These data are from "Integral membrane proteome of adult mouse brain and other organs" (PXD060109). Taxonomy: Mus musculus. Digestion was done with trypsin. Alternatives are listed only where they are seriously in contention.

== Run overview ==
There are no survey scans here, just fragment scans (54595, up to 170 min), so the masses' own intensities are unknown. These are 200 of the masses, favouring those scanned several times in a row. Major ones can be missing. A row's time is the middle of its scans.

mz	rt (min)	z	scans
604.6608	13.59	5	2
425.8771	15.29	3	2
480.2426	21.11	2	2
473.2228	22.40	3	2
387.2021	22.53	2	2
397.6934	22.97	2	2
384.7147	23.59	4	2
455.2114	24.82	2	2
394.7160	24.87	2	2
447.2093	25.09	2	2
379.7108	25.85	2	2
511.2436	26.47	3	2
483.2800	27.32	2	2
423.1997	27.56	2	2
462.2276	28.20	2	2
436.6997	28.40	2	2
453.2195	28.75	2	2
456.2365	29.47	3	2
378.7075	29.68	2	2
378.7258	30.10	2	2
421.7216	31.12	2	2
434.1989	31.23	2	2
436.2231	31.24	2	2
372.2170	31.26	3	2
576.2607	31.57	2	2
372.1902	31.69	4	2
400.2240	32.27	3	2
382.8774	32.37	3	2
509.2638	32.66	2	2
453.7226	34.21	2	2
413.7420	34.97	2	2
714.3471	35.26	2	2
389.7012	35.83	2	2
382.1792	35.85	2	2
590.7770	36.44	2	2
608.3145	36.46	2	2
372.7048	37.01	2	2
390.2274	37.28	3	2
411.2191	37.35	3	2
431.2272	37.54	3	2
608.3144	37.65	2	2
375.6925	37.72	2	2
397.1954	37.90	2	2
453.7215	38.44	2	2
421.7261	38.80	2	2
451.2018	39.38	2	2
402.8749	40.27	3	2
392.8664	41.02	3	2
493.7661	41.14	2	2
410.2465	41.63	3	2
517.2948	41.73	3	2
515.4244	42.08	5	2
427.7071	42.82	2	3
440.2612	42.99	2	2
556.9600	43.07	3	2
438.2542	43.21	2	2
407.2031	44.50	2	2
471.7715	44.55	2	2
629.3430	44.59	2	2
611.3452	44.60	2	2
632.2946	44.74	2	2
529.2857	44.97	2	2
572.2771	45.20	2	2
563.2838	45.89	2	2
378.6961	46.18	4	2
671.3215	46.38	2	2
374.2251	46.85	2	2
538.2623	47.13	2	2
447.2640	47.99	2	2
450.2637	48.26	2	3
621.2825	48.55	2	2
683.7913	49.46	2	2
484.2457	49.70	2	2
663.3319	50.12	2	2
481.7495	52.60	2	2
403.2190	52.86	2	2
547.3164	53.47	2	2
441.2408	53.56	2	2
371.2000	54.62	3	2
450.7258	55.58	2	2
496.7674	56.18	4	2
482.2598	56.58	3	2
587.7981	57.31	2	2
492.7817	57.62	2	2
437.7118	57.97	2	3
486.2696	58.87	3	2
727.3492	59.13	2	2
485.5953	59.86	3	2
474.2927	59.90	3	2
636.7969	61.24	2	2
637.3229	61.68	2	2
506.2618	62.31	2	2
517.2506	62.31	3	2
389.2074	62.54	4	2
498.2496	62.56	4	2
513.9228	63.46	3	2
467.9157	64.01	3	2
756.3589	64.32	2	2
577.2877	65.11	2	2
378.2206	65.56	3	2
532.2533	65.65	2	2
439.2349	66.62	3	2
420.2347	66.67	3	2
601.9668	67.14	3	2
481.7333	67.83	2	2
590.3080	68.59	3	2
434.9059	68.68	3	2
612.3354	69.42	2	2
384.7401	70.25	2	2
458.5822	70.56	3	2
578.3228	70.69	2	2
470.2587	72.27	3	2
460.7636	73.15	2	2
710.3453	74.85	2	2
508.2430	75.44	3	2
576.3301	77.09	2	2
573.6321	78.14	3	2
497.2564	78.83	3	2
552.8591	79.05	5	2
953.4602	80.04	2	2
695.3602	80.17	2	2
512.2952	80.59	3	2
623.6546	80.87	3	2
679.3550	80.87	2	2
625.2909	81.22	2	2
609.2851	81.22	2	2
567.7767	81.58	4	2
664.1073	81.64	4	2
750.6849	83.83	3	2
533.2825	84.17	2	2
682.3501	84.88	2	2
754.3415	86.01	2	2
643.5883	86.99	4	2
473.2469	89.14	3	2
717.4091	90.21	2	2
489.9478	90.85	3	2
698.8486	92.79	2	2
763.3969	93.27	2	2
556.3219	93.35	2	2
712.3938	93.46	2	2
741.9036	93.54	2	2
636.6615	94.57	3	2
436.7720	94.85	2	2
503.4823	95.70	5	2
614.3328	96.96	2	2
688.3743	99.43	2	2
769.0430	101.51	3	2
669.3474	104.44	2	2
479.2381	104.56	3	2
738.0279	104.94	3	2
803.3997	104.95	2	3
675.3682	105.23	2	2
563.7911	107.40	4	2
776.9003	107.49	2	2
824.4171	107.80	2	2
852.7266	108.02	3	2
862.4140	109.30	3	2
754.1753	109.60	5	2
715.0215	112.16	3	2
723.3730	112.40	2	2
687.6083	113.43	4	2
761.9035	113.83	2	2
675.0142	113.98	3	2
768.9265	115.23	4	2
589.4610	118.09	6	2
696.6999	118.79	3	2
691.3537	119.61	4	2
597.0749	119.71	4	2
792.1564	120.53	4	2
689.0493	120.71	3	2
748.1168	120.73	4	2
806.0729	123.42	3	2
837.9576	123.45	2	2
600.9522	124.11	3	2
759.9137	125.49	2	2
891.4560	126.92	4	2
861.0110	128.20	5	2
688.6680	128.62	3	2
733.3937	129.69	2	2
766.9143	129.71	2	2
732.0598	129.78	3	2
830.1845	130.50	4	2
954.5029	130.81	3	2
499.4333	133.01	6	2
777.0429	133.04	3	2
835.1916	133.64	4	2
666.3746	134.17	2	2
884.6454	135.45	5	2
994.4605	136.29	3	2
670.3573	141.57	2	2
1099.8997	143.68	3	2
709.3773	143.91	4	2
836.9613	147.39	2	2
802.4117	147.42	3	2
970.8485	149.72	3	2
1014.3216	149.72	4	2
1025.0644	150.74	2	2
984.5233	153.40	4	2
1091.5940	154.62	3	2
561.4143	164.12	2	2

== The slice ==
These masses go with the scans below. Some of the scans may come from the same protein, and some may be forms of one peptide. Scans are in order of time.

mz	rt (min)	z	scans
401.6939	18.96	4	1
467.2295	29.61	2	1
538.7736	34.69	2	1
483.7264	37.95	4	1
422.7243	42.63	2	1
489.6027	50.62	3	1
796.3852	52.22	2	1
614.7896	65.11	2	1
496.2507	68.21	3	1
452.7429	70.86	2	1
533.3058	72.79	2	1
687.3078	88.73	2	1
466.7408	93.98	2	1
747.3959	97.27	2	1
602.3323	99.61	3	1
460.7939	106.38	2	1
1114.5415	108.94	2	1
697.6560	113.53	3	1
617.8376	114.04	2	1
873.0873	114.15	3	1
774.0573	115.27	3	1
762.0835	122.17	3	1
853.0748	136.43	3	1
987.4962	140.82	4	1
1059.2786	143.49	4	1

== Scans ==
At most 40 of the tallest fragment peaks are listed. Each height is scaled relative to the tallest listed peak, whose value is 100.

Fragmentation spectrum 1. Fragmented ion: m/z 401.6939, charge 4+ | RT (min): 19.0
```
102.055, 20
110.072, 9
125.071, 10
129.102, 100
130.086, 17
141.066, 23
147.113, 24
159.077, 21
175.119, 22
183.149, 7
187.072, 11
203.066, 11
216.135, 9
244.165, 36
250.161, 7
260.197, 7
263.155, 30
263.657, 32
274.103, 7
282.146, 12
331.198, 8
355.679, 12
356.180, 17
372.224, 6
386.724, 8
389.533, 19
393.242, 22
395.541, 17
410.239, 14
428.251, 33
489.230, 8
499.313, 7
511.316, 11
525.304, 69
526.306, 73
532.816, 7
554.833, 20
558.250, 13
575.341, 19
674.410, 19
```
Fragment matches:
102.055	immonium E
129.102	y1-H2O
130.086	y1-NH3
147.113	y1
159.077	a2
187.072	b2
260.197	y2
558.250	b5
Putative peptide: GEENKGNNDEEKLK (confidence 90%)

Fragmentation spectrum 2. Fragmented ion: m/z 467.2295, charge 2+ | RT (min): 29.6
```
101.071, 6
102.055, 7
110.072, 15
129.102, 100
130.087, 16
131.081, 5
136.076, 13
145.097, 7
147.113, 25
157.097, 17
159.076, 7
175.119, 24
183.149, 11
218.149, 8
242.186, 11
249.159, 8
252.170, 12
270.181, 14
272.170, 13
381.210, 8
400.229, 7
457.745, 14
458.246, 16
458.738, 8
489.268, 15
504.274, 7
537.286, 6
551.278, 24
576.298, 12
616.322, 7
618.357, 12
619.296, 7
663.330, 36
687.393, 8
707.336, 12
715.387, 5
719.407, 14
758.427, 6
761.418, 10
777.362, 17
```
Fragment matches:
102.055	immonium E
129.102	a2
130.087	y1-NH3
147.113	y1
157.097	b2
619.296	y5
777.362	y7
Putative peptide: GVSADEEVK (confidence 98%)

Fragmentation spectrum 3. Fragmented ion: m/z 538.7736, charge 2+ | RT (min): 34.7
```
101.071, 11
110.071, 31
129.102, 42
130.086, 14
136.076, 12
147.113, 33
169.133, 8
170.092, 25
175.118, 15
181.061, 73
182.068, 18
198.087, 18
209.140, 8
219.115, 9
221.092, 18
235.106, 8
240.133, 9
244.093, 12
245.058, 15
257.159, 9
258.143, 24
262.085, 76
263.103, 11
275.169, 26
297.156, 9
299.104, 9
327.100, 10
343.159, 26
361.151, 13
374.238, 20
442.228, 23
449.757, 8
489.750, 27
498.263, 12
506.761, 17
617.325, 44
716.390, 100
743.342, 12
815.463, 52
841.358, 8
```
Fragment matches:
101.071	immonium Q
129.102	y1-H2O
130.086	y1-NH3
147.113	y1
198.087	b2-CH4SO
244.093	internal NE
245.058	b2-NH3
257.159	y2-H2O
258.143	y2-NH3
262.085	b2
275.169	y2
297.156	b3-CH4SO
343.159	internal VNE
361.151	b3
374.238	y3
442.228	internal VVNE
617.325	y5
716.390	y6
815.463	y7
Putative peptide: NM(+15.99)VVNEVQK (confidence 99%)

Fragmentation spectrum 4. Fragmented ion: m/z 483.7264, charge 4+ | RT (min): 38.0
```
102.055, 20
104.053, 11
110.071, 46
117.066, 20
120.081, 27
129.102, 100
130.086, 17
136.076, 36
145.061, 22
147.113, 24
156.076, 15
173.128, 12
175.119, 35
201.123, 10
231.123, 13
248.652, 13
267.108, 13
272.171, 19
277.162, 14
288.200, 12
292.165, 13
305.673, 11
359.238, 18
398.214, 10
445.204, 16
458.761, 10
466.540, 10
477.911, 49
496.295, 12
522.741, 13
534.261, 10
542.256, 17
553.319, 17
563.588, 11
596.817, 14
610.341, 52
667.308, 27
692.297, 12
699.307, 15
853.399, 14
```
Fragment matches:
102.055	immonium E
104.053	immonium M
110.071	immonium H
117.066	a2
136.076	immonium Y
145.061	b2
175.119	y1
248.652	y4++
267.108	internal HE
277.162	y5++
288.200	y2
292.165	internal YK
305.673	y6++
359.238	y3
466.540	y13+++
496.295	y4
522.741	b10++
553.319	y5
563.588	y15+++
610.341	y6
667.308	y13-CH4SO++
699.307	y13++
Putative peptide: SGVYKHEAGDM(+15.99)MGGHAIR (confidence 65%); alternatively SGVYKHEAGDMM(+15.99)GGHAIR (confidence 35%)
Localization is not certain.

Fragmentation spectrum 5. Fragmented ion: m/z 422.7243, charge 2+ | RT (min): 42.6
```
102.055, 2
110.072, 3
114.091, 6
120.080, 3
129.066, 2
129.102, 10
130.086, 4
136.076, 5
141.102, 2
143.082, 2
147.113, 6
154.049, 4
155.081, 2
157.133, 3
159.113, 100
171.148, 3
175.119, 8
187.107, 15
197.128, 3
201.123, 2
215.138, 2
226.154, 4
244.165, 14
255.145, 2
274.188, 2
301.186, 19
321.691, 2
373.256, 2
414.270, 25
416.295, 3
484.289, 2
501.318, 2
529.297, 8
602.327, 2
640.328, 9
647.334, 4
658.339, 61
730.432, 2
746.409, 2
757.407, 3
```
Fragment matches:
102.055	immonium E
129.102	y1-H2O
130.086	y1-NH3
147.113	y1
155.081	internal GP
159.113	a2
187.107	b2
226.154	y2-H2O
244.165	y2
301.186	y3
414.270	y4
529.297	y5
640.328	y6-H2O
658.339	y6
757.407	y7
Putative peptide: SVEDIGPK (confidence 99%)

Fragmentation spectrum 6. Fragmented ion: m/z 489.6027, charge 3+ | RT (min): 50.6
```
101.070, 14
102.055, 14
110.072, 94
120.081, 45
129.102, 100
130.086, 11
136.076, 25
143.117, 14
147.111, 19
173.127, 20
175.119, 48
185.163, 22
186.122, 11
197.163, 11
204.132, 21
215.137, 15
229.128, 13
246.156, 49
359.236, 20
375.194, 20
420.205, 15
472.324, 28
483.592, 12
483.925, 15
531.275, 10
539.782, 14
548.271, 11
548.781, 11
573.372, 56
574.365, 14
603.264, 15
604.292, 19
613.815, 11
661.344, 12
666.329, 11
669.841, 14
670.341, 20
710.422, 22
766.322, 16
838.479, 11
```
Fragment matches:
101.070	immonium Q
102.055	immonium E
110.072	immonium H
175.119	y1
215.137	internal TL
229.128	y2-NH3
246.156	y2
359.236	y3
472.324	y4
483.592	precursor-H2O+++
483.925	precursor-NH3+++
539.782	y9-H2O++
548.781	y9++
573.372	y5
604.292	y10-H2O++
661.344	y11-NH3++
669.841	y11++
670.341	y11++ isotope
710.422	y6
838.479	y7
Putative peptide: KLEEEQHTLLAR (confidence 99%)

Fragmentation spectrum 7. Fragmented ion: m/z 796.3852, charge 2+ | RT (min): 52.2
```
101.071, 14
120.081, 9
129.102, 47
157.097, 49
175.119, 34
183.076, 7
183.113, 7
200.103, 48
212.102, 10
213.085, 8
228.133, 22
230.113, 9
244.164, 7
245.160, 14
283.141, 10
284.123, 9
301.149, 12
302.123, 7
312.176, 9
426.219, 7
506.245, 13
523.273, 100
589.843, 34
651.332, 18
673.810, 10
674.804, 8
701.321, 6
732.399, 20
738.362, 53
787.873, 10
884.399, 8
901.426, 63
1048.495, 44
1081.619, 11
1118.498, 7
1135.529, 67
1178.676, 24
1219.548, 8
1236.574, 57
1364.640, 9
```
Fragment matches:
101.071	immonium Q
120.081	immonium F
129.102	a2
157.097	b2
175.119	y1
200.103	internal AQ
212.102	internal PN
228.133	b3
230.113	internal QT
283.141	internal AQT-H2O
301.149	internal AQT
312.176	y2
426.219	y3
506.245	y4-NH3
523.273	y4
651.332	y5
673.810	y11-H2O++
738.362	y6
787.873	precursor-NH3++
884.399	y7-NH3
901.426	y7
1048.495	y8
1118.498	y9-NH3
1135.529	y9
1219.548	y10-NH3
1236.574	y10
1364.640	y11
Putative peptide: GVAQTSFYSQPNHR (confidence 99%)

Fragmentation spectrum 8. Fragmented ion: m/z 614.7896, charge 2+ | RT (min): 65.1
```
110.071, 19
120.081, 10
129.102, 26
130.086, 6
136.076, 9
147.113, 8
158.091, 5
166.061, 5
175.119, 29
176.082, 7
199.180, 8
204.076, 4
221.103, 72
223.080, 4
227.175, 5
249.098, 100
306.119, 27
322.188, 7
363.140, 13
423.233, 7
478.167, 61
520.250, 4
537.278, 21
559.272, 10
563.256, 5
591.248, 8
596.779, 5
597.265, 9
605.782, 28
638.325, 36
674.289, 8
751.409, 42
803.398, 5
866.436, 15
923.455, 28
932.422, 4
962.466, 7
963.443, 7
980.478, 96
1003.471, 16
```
Fragment matches:
110.071	immonium H
120.081	immonium F
158.091	y1-NH3
175.119	y1
221.103	a2
249.098	b2
306.119	b3
322.188	y2
363.140	b4
423.233	y3
478.167	b5
520.250	y4-NH3
537.278	y4
559.272	y10++
563.256	a6
591.248	b6
605.782	precursor-H2O++
638.325	y5
674.289	b7-H2O
751.409	y6
866.436	y7
923.455	y8
962.466	y9-H2O
963.443	y9-NH3
980.478	y9
Putative peptide: (-17.03)-QHGGDLTNTFR (confidence 99%)

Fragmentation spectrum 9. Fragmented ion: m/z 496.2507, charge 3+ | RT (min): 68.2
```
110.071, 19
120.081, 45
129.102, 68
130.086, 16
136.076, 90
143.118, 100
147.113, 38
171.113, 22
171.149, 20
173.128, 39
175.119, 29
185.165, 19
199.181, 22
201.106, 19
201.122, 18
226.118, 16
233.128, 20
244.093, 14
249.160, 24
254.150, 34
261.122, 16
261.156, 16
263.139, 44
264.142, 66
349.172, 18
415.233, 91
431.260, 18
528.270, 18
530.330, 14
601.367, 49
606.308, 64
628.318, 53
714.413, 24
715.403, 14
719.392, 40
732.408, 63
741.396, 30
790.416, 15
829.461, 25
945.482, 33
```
Fragment matches:
110.071	immonium H
120.081	immonium F
143.118	a2
171.113	b2
175.119	y1
528.270	y9-H2O++
628.318	y5
741.396	y6
945.482	y8
Putative peptide: GLNEQGFLSQHTR (confidence 90%)
Probable co-eluting peptide: YPMAVGLNK, charge 2, m/z 496.76; its peaks: y1 147.113, b2 261.122, y2 261.156, y4 431.260, y5 530.330, y6 601.367, y7 732.408, y8 829.461

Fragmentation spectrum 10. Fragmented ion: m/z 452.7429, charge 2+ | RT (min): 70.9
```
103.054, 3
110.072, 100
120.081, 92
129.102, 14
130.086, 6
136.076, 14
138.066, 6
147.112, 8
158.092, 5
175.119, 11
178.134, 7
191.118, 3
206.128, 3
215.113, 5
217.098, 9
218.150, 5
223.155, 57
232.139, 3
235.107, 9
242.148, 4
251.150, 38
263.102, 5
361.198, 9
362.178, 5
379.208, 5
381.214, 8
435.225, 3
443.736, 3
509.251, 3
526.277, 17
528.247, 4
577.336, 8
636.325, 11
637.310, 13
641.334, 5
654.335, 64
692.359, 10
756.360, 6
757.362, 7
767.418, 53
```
Fragment matches:
110.072	immonium H
120.081	immonium F
158.092	y1-NH3
175.119	y1
215.113	y2-NH3
223.155	a2
232.139	y2
242.148	internal LQ
251.150	b2
361.198	b3-H2O
362.178	b3-NH3
379.208	b3
443.736	precursor-H2O++
509.251	b4-NH3
526.277	b4
637.310	y5-NH3
654.335	y5
767.418	y6
Putative peptide: HLQFFGR (confidence 99%)

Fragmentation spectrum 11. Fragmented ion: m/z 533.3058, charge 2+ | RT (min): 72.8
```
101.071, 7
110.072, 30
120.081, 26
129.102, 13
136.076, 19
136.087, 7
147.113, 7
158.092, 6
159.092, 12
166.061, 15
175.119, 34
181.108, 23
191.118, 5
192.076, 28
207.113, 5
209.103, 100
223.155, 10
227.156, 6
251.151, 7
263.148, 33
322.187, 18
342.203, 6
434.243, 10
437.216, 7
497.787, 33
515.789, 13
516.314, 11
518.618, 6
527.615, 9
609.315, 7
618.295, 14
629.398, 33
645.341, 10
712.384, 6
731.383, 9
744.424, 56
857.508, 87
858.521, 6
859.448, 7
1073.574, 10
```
Fragment matches:
110.072	immonium H
158.092	y1-NH3
175.119	y1
181.108	a2
209.103	b2
223.155	internal HL-CO
251.151	internal HL
322.187	b3
342.203	internal LDI
437.216	b4
497.787	y8++
516.314	y4
629.398	y5
744.424	y6
857.508	y7
Putative peptide: AHLDILVER (confidence 99%)

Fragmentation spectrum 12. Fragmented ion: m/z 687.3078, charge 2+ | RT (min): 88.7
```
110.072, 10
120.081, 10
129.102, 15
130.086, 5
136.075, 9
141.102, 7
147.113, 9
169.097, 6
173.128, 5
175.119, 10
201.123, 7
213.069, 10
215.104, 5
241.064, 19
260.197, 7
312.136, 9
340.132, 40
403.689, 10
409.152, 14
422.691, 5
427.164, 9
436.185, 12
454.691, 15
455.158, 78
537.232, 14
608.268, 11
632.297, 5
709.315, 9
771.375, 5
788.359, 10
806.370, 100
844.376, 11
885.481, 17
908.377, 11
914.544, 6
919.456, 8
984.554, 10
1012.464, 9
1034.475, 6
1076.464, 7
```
Fragment matches:
129.102	y1-H2O
130.086	y1-NH3
147.113	y1
213.069	a2
215.104	internal VD
241.064	b2
312.136	a3
340.132	b3
403.689	y7++
427.164	a4
436.185	y3
455.158	b4
537.232	y4
608.268	y5
709.315	y6
788.359	y7-H2O
806.370	y7
919.456	y8
1034.475	y9
Putative peptide: C(+39.99)PVDLPTATC(+57.02)EK (confidence 75%)

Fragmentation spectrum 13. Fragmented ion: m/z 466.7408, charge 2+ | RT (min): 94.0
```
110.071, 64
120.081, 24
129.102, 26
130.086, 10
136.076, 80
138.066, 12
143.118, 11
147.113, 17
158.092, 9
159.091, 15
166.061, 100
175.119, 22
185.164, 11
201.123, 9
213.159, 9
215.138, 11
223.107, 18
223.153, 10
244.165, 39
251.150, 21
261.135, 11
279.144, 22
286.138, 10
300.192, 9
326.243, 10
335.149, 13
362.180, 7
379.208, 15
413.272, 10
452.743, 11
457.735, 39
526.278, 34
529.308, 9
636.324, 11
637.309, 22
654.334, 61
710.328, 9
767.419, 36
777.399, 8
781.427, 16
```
Relative to scan 10, this peptide measures about 28.00 Da heavier. The peaks in common include scan 10's y1, y5 and y6. Shifted by that mass: scan 10's b2 to 279.144.
Fragment matches:
110.071	immonium H
120.081	immonium F
138.066	a1
158.092	y1-NH3
166.061	b1
175.119	y1
251.150	a2
261.135	b2-H2O
279.144	b2
362.180	y3-NH3
379.208	y3
457.735	precursor-H2O++
526.278	y4
637.309	y5-NH3
654.334	y5
767.419	y6
Putative peptide: (+27.99)-HLQFFGR (confidence 90%)

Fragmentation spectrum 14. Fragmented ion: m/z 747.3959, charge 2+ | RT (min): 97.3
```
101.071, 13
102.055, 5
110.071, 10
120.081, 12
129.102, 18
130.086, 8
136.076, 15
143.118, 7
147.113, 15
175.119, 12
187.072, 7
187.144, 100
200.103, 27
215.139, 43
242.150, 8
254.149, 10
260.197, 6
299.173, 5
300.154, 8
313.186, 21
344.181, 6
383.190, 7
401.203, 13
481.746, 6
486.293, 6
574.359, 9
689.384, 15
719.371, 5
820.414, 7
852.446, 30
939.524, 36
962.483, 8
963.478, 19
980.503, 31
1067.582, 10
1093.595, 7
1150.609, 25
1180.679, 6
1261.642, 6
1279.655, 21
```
Fragment matches:
101.071	immonium Q
102.055	immonium E
129.102	y1-H2O
130.086	y1-NH3
136.076	immonium Y
147.113	y1
187.072	internal EG
187.144	a2
215.139	b2
242.150	internal IQ
260.197	y2
299.173	internal GIQ
300.154	internal LEG
344.181	b3
383.190	b4-H2O
401.203	b4
481.746	y8-H2O++
574.359	y5
689.384	y6
852.446	y7
963.478	y8-NH3
980.503	y8
1093.595	y9
1150.609	y10
1261.642	y11-H2O
1279.655	y11
Putative peptide: TLEGIQYDNSLLK (confidence 99%)

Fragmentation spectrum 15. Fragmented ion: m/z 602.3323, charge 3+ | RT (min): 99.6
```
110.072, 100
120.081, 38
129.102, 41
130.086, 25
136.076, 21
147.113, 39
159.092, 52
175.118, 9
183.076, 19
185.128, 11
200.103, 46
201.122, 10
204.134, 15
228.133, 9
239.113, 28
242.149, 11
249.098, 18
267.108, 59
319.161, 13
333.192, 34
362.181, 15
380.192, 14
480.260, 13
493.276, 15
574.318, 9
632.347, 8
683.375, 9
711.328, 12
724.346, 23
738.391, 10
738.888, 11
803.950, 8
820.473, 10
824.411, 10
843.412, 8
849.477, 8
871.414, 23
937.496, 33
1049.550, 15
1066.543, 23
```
Fragment matches:
120.081	immonium F
129.102	y1-H2O
130.086	y1-NH3
147.113	y1
183.076	b2-NH3
200.103	b2
201.122	y2-NH3
574.318	y5
632.347	y11++
738.391	y13-NH3++
738.888	y13-NH3++ isotope
849.477	y7
1049.550	y9
Putative peptide: AQLQTTLAEFKDIQAK (confidence 90%)

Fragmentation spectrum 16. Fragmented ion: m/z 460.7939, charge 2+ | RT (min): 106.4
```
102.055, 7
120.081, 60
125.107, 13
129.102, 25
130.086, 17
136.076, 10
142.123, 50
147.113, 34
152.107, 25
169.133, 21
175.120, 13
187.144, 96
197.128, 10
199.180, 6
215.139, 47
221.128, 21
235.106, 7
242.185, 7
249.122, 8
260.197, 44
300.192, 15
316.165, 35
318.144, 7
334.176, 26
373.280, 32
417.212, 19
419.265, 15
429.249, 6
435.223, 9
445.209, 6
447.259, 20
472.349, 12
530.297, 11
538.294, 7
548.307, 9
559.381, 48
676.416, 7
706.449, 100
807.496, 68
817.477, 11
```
Fragment matches:
120.081	immonium F
129.102	y1-H2O
130.086	y1-NH3
147.113	y1
187.144	a2
197.128	b2-H2O
215.139	b2
221.128	internal TF-CO
235.106	internal FS
242.185	y2-H2O
249.122	internal TF
260.197	y2
300.192	internal SVI
316.165	internal FSV-H2O
334.176	internal FSV
373.280	y3
435.223	internal TFSV
447.259	internal FSVI
472.349	y4
530.297	b5-H2O
548.307	b5
559.381	y5
706.449	y6
807.496	y7
Putative peptide: LTFSVILK (confidence 99%)

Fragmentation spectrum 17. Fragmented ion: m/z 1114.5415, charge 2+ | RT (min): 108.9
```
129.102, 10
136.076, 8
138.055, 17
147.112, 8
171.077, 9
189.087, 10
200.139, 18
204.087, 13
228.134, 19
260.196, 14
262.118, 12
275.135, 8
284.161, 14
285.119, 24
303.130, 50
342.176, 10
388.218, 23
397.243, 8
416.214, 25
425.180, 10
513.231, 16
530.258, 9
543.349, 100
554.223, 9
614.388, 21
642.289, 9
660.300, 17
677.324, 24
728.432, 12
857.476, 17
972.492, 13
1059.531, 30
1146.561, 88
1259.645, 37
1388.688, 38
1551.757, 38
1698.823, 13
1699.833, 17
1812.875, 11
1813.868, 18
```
Fragment matches:
129.102	y1-H2O
136.076	immonium Y
147.112	y1
171.077	b2-H2O
189.087	b2
200.139	internal NI-CO
228.134	internal NI
260.196	y2
262.118	internal NF
275.135	a3
284.161	internal PSV
285.119	b3-H2O
303.130	b3
342.176	internal NIN
388.218	a4
397.243	internal PSVI
416.214	b4
425.180	internal NFY
513.231	b5-NH3
530.258	b5
543.349	y5
554.223	internal NFYE
614.388	y6
660.300	b6-NH3
677.324	b6
728.432	y7
857.476	y8
972.492	y9
1059.531	y10
1146.561	y11
1259.645	y12
1388.688	y13
1551.757	y14
1698.823	y15
1699.833	y15 isotope
1812.875	y16
1813.868	y16 isotope
Putative peptide: STNINFYEISSDENAPSVIK (confidence 99%)

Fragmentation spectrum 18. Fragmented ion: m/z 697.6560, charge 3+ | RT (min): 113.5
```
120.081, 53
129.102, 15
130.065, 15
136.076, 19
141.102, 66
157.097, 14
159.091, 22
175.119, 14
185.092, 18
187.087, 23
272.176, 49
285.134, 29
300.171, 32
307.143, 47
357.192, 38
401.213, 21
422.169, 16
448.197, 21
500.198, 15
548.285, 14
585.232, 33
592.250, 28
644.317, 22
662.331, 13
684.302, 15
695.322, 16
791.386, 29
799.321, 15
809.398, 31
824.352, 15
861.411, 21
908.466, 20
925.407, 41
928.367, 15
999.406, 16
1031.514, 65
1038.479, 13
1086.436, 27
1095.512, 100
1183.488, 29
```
Fragment matches:
120.081	immonium F
129.102	y1-H2O
136.076	immonium Y
157.097	internal PS-CO
185.092	internal PS
285.134	b2
307.143	y2
422.169	y3
448.197	b3
500.198	internal PSAED
585.232	y4
592.250	y10++
644.317	b5-H2O
662.331	b5
684.302	y5
695.322	b12-H2O++
791.386	b6-H2O
799.321	y6
809.398	b6
908.466	b7
928.367	y7
999.406	y8
1086.436	y9
1183.488	y10
Putative peptide: FHYLTFVPSAEDVYDC(+57.02)K (confidence 99%)
Probable co-eluting peptide: LWGLTEM(+15.99)FPER, charge 2, m/z 697.84; its peaks: y1 175.119, b2 300.171, b3 357.192, y3 401.213, y4 548.285, y7 925.407, y9 1095.512

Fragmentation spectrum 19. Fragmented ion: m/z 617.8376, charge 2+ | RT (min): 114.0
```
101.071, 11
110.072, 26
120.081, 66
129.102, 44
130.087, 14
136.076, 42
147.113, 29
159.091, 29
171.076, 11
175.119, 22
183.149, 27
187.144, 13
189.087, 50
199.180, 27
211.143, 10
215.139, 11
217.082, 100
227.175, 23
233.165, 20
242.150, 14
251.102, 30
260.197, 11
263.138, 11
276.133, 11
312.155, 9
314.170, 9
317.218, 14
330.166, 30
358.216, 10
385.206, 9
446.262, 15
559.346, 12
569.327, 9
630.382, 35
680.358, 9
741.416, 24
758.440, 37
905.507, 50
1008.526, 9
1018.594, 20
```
Fragment matches:
101.071	immonium Q
120.081	immonium F
129.102	y1-H2O
130.087	y1-NH3
147.113	y1
189.087	a2
217.082	b2
276.133	internal FQ
312.155	b3-H2O
314.170	internal ALE
317.218	y3
330.166	b3
385.206	internal ALEA
446.262	y4
559.346	y5
630.382	y6
741.416	y7-NH3
758.440	y7
905.507	y8
1018.594	y9
Putative peptide: SELFQALEAVK (confidence 99%)

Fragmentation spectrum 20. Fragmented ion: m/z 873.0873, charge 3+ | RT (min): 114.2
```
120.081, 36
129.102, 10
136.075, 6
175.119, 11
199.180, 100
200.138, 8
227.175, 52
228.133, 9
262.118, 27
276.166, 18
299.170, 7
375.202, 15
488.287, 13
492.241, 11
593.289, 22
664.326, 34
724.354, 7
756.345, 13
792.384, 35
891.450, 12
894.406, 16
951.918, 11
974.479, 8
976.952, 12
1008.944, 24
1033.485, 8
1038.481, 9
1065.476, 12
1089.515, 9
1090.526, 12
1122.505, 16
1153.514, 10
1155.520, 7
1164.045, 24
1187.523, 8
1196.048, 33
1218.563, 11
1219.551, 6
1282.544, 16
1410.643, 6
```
Fragment matches:
120.081	immonium F
175.119	y1
199.180	a2
200.138	internal NL-CO
227.175	b2
228.133	internal NL
262.118	internal FN
276.166	y2
299.170	internal VQA
375.202	internal IFN
488.287	b4
492.241	y4
593.289	y5
664.326	y6
724.354	b12-NH3++
756.345	y13++
792.384	y7
891.450	y8
894.406	y15++
951.918	y16++
1008.944	y17++
1033.485	y18-CH4SO++
1038.481	y9
1065.476	y18++
1089.515	b9-NH3
1122.505	y19++
1153.514	y10
1164.045	y20-CH4SO++
1187.523	y20-NH3++
1196.048	y20++
1218.563	y11-CH4SO
1282.544	y11
1410.643	y12
Putative peptide: IIFNLNDFETKEDM(+15.99)VQATSETR (confidence 99%)

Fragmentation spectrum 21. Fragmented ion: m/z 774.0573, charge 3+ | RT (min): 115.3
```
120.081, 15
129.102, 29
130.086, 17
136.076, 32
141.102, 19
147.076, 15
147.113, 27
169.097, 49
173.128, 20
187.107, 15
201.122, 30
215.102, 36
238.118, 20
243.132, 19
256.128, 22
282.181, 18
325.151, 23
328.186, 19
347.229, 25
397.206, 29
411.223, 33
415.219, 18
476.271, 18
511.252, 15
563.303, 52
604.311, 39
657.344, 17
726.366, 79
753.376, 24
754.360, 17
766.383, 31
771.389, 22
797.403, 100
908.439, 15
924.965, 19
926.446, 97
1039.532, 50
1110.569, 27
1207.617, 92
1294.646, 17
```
Fragment matches:
129.102	y1-H2O
130.086	y1-NH3
136.076	immonium Y
141.102	internal PA-CO
147.113	y1
169.097	internal PA
173.128	internal IS-CO
187.107	a2
201.122	internal IS
215.102	b2
238.118	internal PGT-H2O
243.132	internal LE
256.128	internal PGT
282.181	internal PAL
328.186	b3
347.229	y3
397.206	b4-H2O
411.223	internal PALE
415.219	b4
476.271	y4
511.252	internal PGTSPA
563.303	y5
604.311	y11++
657.344	b6
726.366	y6
753.376	b7-H2O
754.360	b7-NH3
766.383	y15-H2O++
771.389	b7
797.403	y7
908.439	b9-NH3
926.446	y8
1039.532	y9
1110.569	y10
1207.617	y11
1294.646	y12
Putative peptide: VDISLENPGTSPALEAYSETVK (confidence 99%)

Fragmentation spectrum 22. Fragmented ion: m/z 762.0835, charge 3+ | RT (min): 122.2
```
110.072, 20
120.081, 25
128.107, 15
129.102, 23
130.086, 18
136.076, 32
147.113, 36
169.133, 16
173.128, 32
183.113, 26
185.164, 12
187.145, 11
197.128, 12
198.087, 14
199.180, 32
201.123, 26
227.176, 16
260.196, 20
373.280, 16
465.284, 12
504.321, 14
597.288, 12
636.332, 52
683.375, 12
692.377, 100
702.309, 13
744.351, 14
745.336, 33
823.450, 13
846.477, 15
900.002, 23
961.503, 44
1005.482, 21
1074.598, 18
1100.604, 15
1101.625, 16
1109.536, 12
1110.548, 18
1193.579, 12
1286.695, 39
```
Fragment matches:
110.072	immonium H
129.102	y1-H2O
130.086	y1-NH3
136.076	immonium Y
147.113	y1
173.128	a2
183.113	b2-H2O
201.123	b2
465.284	internal TIHI
636.332	y5
683.375	b8
1100.604	y9
Putative peptide: VTAGSAPVSMALVTIHIPQYTK (confidence 60%)

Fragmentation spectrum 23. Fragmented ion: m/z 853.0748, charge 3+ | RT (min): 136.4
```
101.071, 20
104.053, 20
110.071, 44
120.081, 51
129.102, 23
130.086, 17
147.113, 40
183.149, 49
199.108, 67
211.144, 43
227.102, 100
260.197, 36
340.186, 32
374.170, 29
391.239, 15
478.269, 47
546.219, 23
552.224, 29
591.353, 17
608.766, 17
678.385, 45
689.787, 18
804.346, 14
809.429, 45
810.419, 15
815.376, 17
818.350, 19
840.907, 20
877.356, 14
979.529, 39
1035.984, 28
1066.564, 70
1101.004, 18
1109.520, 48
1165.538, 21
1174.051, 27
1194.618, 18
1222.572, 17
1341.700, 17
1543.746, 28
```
Fragment matches:
101.071	immonium Q
104.053	immonium M
110.071	immonium H
120.081	immonium F
129.102	y1-H2O
130.086	y1-NH3
147.113	y1
183.149	a2
199.108	internal PE-CO
211.144	b2
227.102	internal PE
260.197	y2
340.186	b3
374.170	internal PEF
391.239	y3
478.269	y4
546.219	internal PEFGD
591.353	y5
608.766	b11++
678.385	y6
809.429	y7
815.376	y22+++
818.350	b15++
840.907	y15++
979.529	y9
1035.984	y19++
1066.564	y10
1101.004	y20-NH3++
1109.520	y20++
1194.618	y11
1222.572	y22++
1341.700	y12
1543.746	y14
Putative peptide: LPEFGDFAHSDFQSGLMSISMIK (confidence 99%)

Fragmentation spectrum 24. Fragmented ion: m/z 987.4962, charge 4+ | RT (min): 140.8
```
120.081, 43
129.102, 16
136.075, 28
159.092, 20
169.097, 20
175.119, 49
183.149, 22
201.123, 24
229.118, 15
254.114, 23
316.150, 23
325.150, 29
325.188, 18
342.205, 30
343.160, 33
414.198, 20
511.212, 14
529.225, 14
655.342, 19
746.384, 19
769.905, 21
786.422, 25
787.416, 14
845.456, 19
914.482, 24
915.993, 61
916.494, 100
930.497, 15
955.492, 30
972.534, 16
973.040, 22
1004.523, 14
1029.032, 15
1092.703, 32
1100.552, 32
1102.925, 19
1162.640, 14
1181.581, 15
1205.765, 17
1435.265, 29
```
Fragment matches:
120.081	immonium F
175.119	y1
316.150	internal ISD
343.160	internal DVQ
746.384	y6
845.456	y7
915.993	y16++
916.494	y16++ isotope
972.534	y17++
973.040	y17++ isotope
Putative peptide: EC(+57.02)GSDGIC(+57.02)ISDLILDVQQLPAIQTQSFIVSNQNKR (confidence 60%)

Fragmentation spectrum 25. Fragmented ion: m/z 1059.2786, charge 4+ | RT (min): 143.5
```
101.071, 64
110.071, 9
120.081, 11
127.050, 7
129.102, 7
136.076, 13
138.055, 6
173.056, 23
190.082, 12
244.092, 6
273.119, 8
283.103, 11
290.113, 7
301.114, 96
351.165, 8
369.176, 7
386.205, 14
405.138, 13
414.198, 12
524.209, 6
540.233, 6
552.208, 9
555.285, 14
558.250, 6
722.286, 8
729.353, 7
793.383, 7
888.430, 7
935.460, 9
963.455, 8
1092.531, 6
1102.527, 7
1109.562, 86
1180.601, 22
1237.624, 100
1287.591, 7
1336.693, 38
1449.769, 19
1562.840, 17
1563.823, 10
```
Fragment matches:
101.071	immonium Q
120.081	immonium F
129.102	y1-H2O
136.076	immonium Y
173.056	b2
244.092	internal DQ
273.119	a3
283.103	b3-H2O
301.114	b3
386.205	a4
414.198	b4
555.285	y9++
558.250	b6
1092.531	y9-NH3
1109.562	y9
1180.601	y10
1237.624	y11
1336.693	y12
1449.769	y13
Putative peptide: GDQIGSYFGSVLC(+57.02)SVDVDKDTITDVLLVGAPTYMNDLKK (confidence 90%)

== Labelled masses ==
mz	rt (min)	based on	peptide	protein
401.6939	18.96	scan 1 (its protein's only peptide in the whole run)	GEENKGNNDEEKLK	Itpr1 (rests on one peptide)
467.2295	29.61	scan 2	GVSADEEVK	Npnt
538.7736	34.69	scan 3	NM(+15.99)VVNEVQK	Itga2
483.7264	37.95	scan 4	SGVYKHEAGDM(+15.99)MGGHAIR (site uncertain)	Ctsb
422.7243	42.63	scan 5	SVEDIGPK	Itga2
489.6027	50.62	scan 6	KLEEEQHTLLAR	Ikbip
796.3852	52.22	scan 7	GVAQTSFYSQPNHR	H2-Oa
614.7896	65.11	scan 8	(-17.03)-QHGGDLTNTFR	Itga2
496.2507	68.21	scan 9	GLNEQGFLSQHTR	Clec4g
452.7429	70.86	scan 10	HLQFFGR	Itga2
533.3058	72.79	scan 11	AHLDILVER	H2-Oa
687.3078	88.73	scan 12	C(+39.99)PVDLPTATC(+57.02)EK (uncertain)	Itga2, if the peptide is right
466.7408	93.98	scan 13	(+27.99)-HLQFFGR	Itga2
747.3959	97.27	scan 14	TLEGIQYDNSLLK	Ikbip
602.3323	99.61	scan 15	AQLQTTLAEFKDIQAK	Clec4g
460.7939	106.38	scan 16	LTFSVILK	Itga2
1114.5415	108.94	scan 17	STNINFYEISSDENAPSVIK	Itga2
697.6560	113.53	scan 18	FHYLTFVPSAEDVYDC(+57.02)K	H2-Oa
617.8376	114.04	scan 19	SELFQALEAVK	Clec4g
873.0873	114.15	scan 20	IIFNLNDFETKEDM(+15.99)VQATSETR	Itga2
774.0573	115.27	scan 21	VDISLENPGTSPALEAYSETVK	Itga2
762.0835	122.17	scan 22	VTAGSAPVSMALVTIHIPQYTK (uncertain)	Itga2, if the peptide is right
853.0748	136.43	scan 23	LPEFGDFAHSDFQSGLMSISMIK	H2-Oa
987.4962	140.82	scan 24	EC(+57.02)GSDGIC(+57.02)ISDLILDVQQLPAIQTQSFIVSNQNKR (uncertain)	Itga2, if the peptide is right
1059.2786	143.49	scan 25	GDQIGSYFGSVLC(+57.02)SVDVDKDTITDVLLVGAPTYMNDLKK	Itga2

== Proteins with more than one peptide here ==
- Scans 3, 5, 8, 10, 13, 16, 17, 20, 21 and 25: 9 peptides of Integrin alpha-2 (Itga2, Q62469). These scans cover residues 219-251, 481-519, 611-617, 725-733, 755-776, 820-827 and 940-967 of its 1178 residues. Scans 12, 22 and 24 may belong here too.
- Scans 6 and 14: 2 peptides of Inhibitor of nuclear factor kappa-B kinase-interacting protein (Ikbip, Q9DBZ1). These scans cover residues 237-248 and 321-333 of its 373 residues.
- Scans 7, 11, 18 and 23: 4 peptides of H2-O alpha (H2-Oa, Q9QWV1). These scans cover residues 71-102, 157-170 and 174-190 of its 250 residues.
- Scans 9, 15 and 19: 3 peptides of C-type lectin domain family 4 member G (Clec4g, Q8BNX1). These scans cover residues 100-115, 146-156 and 205-217 of its 294 residues.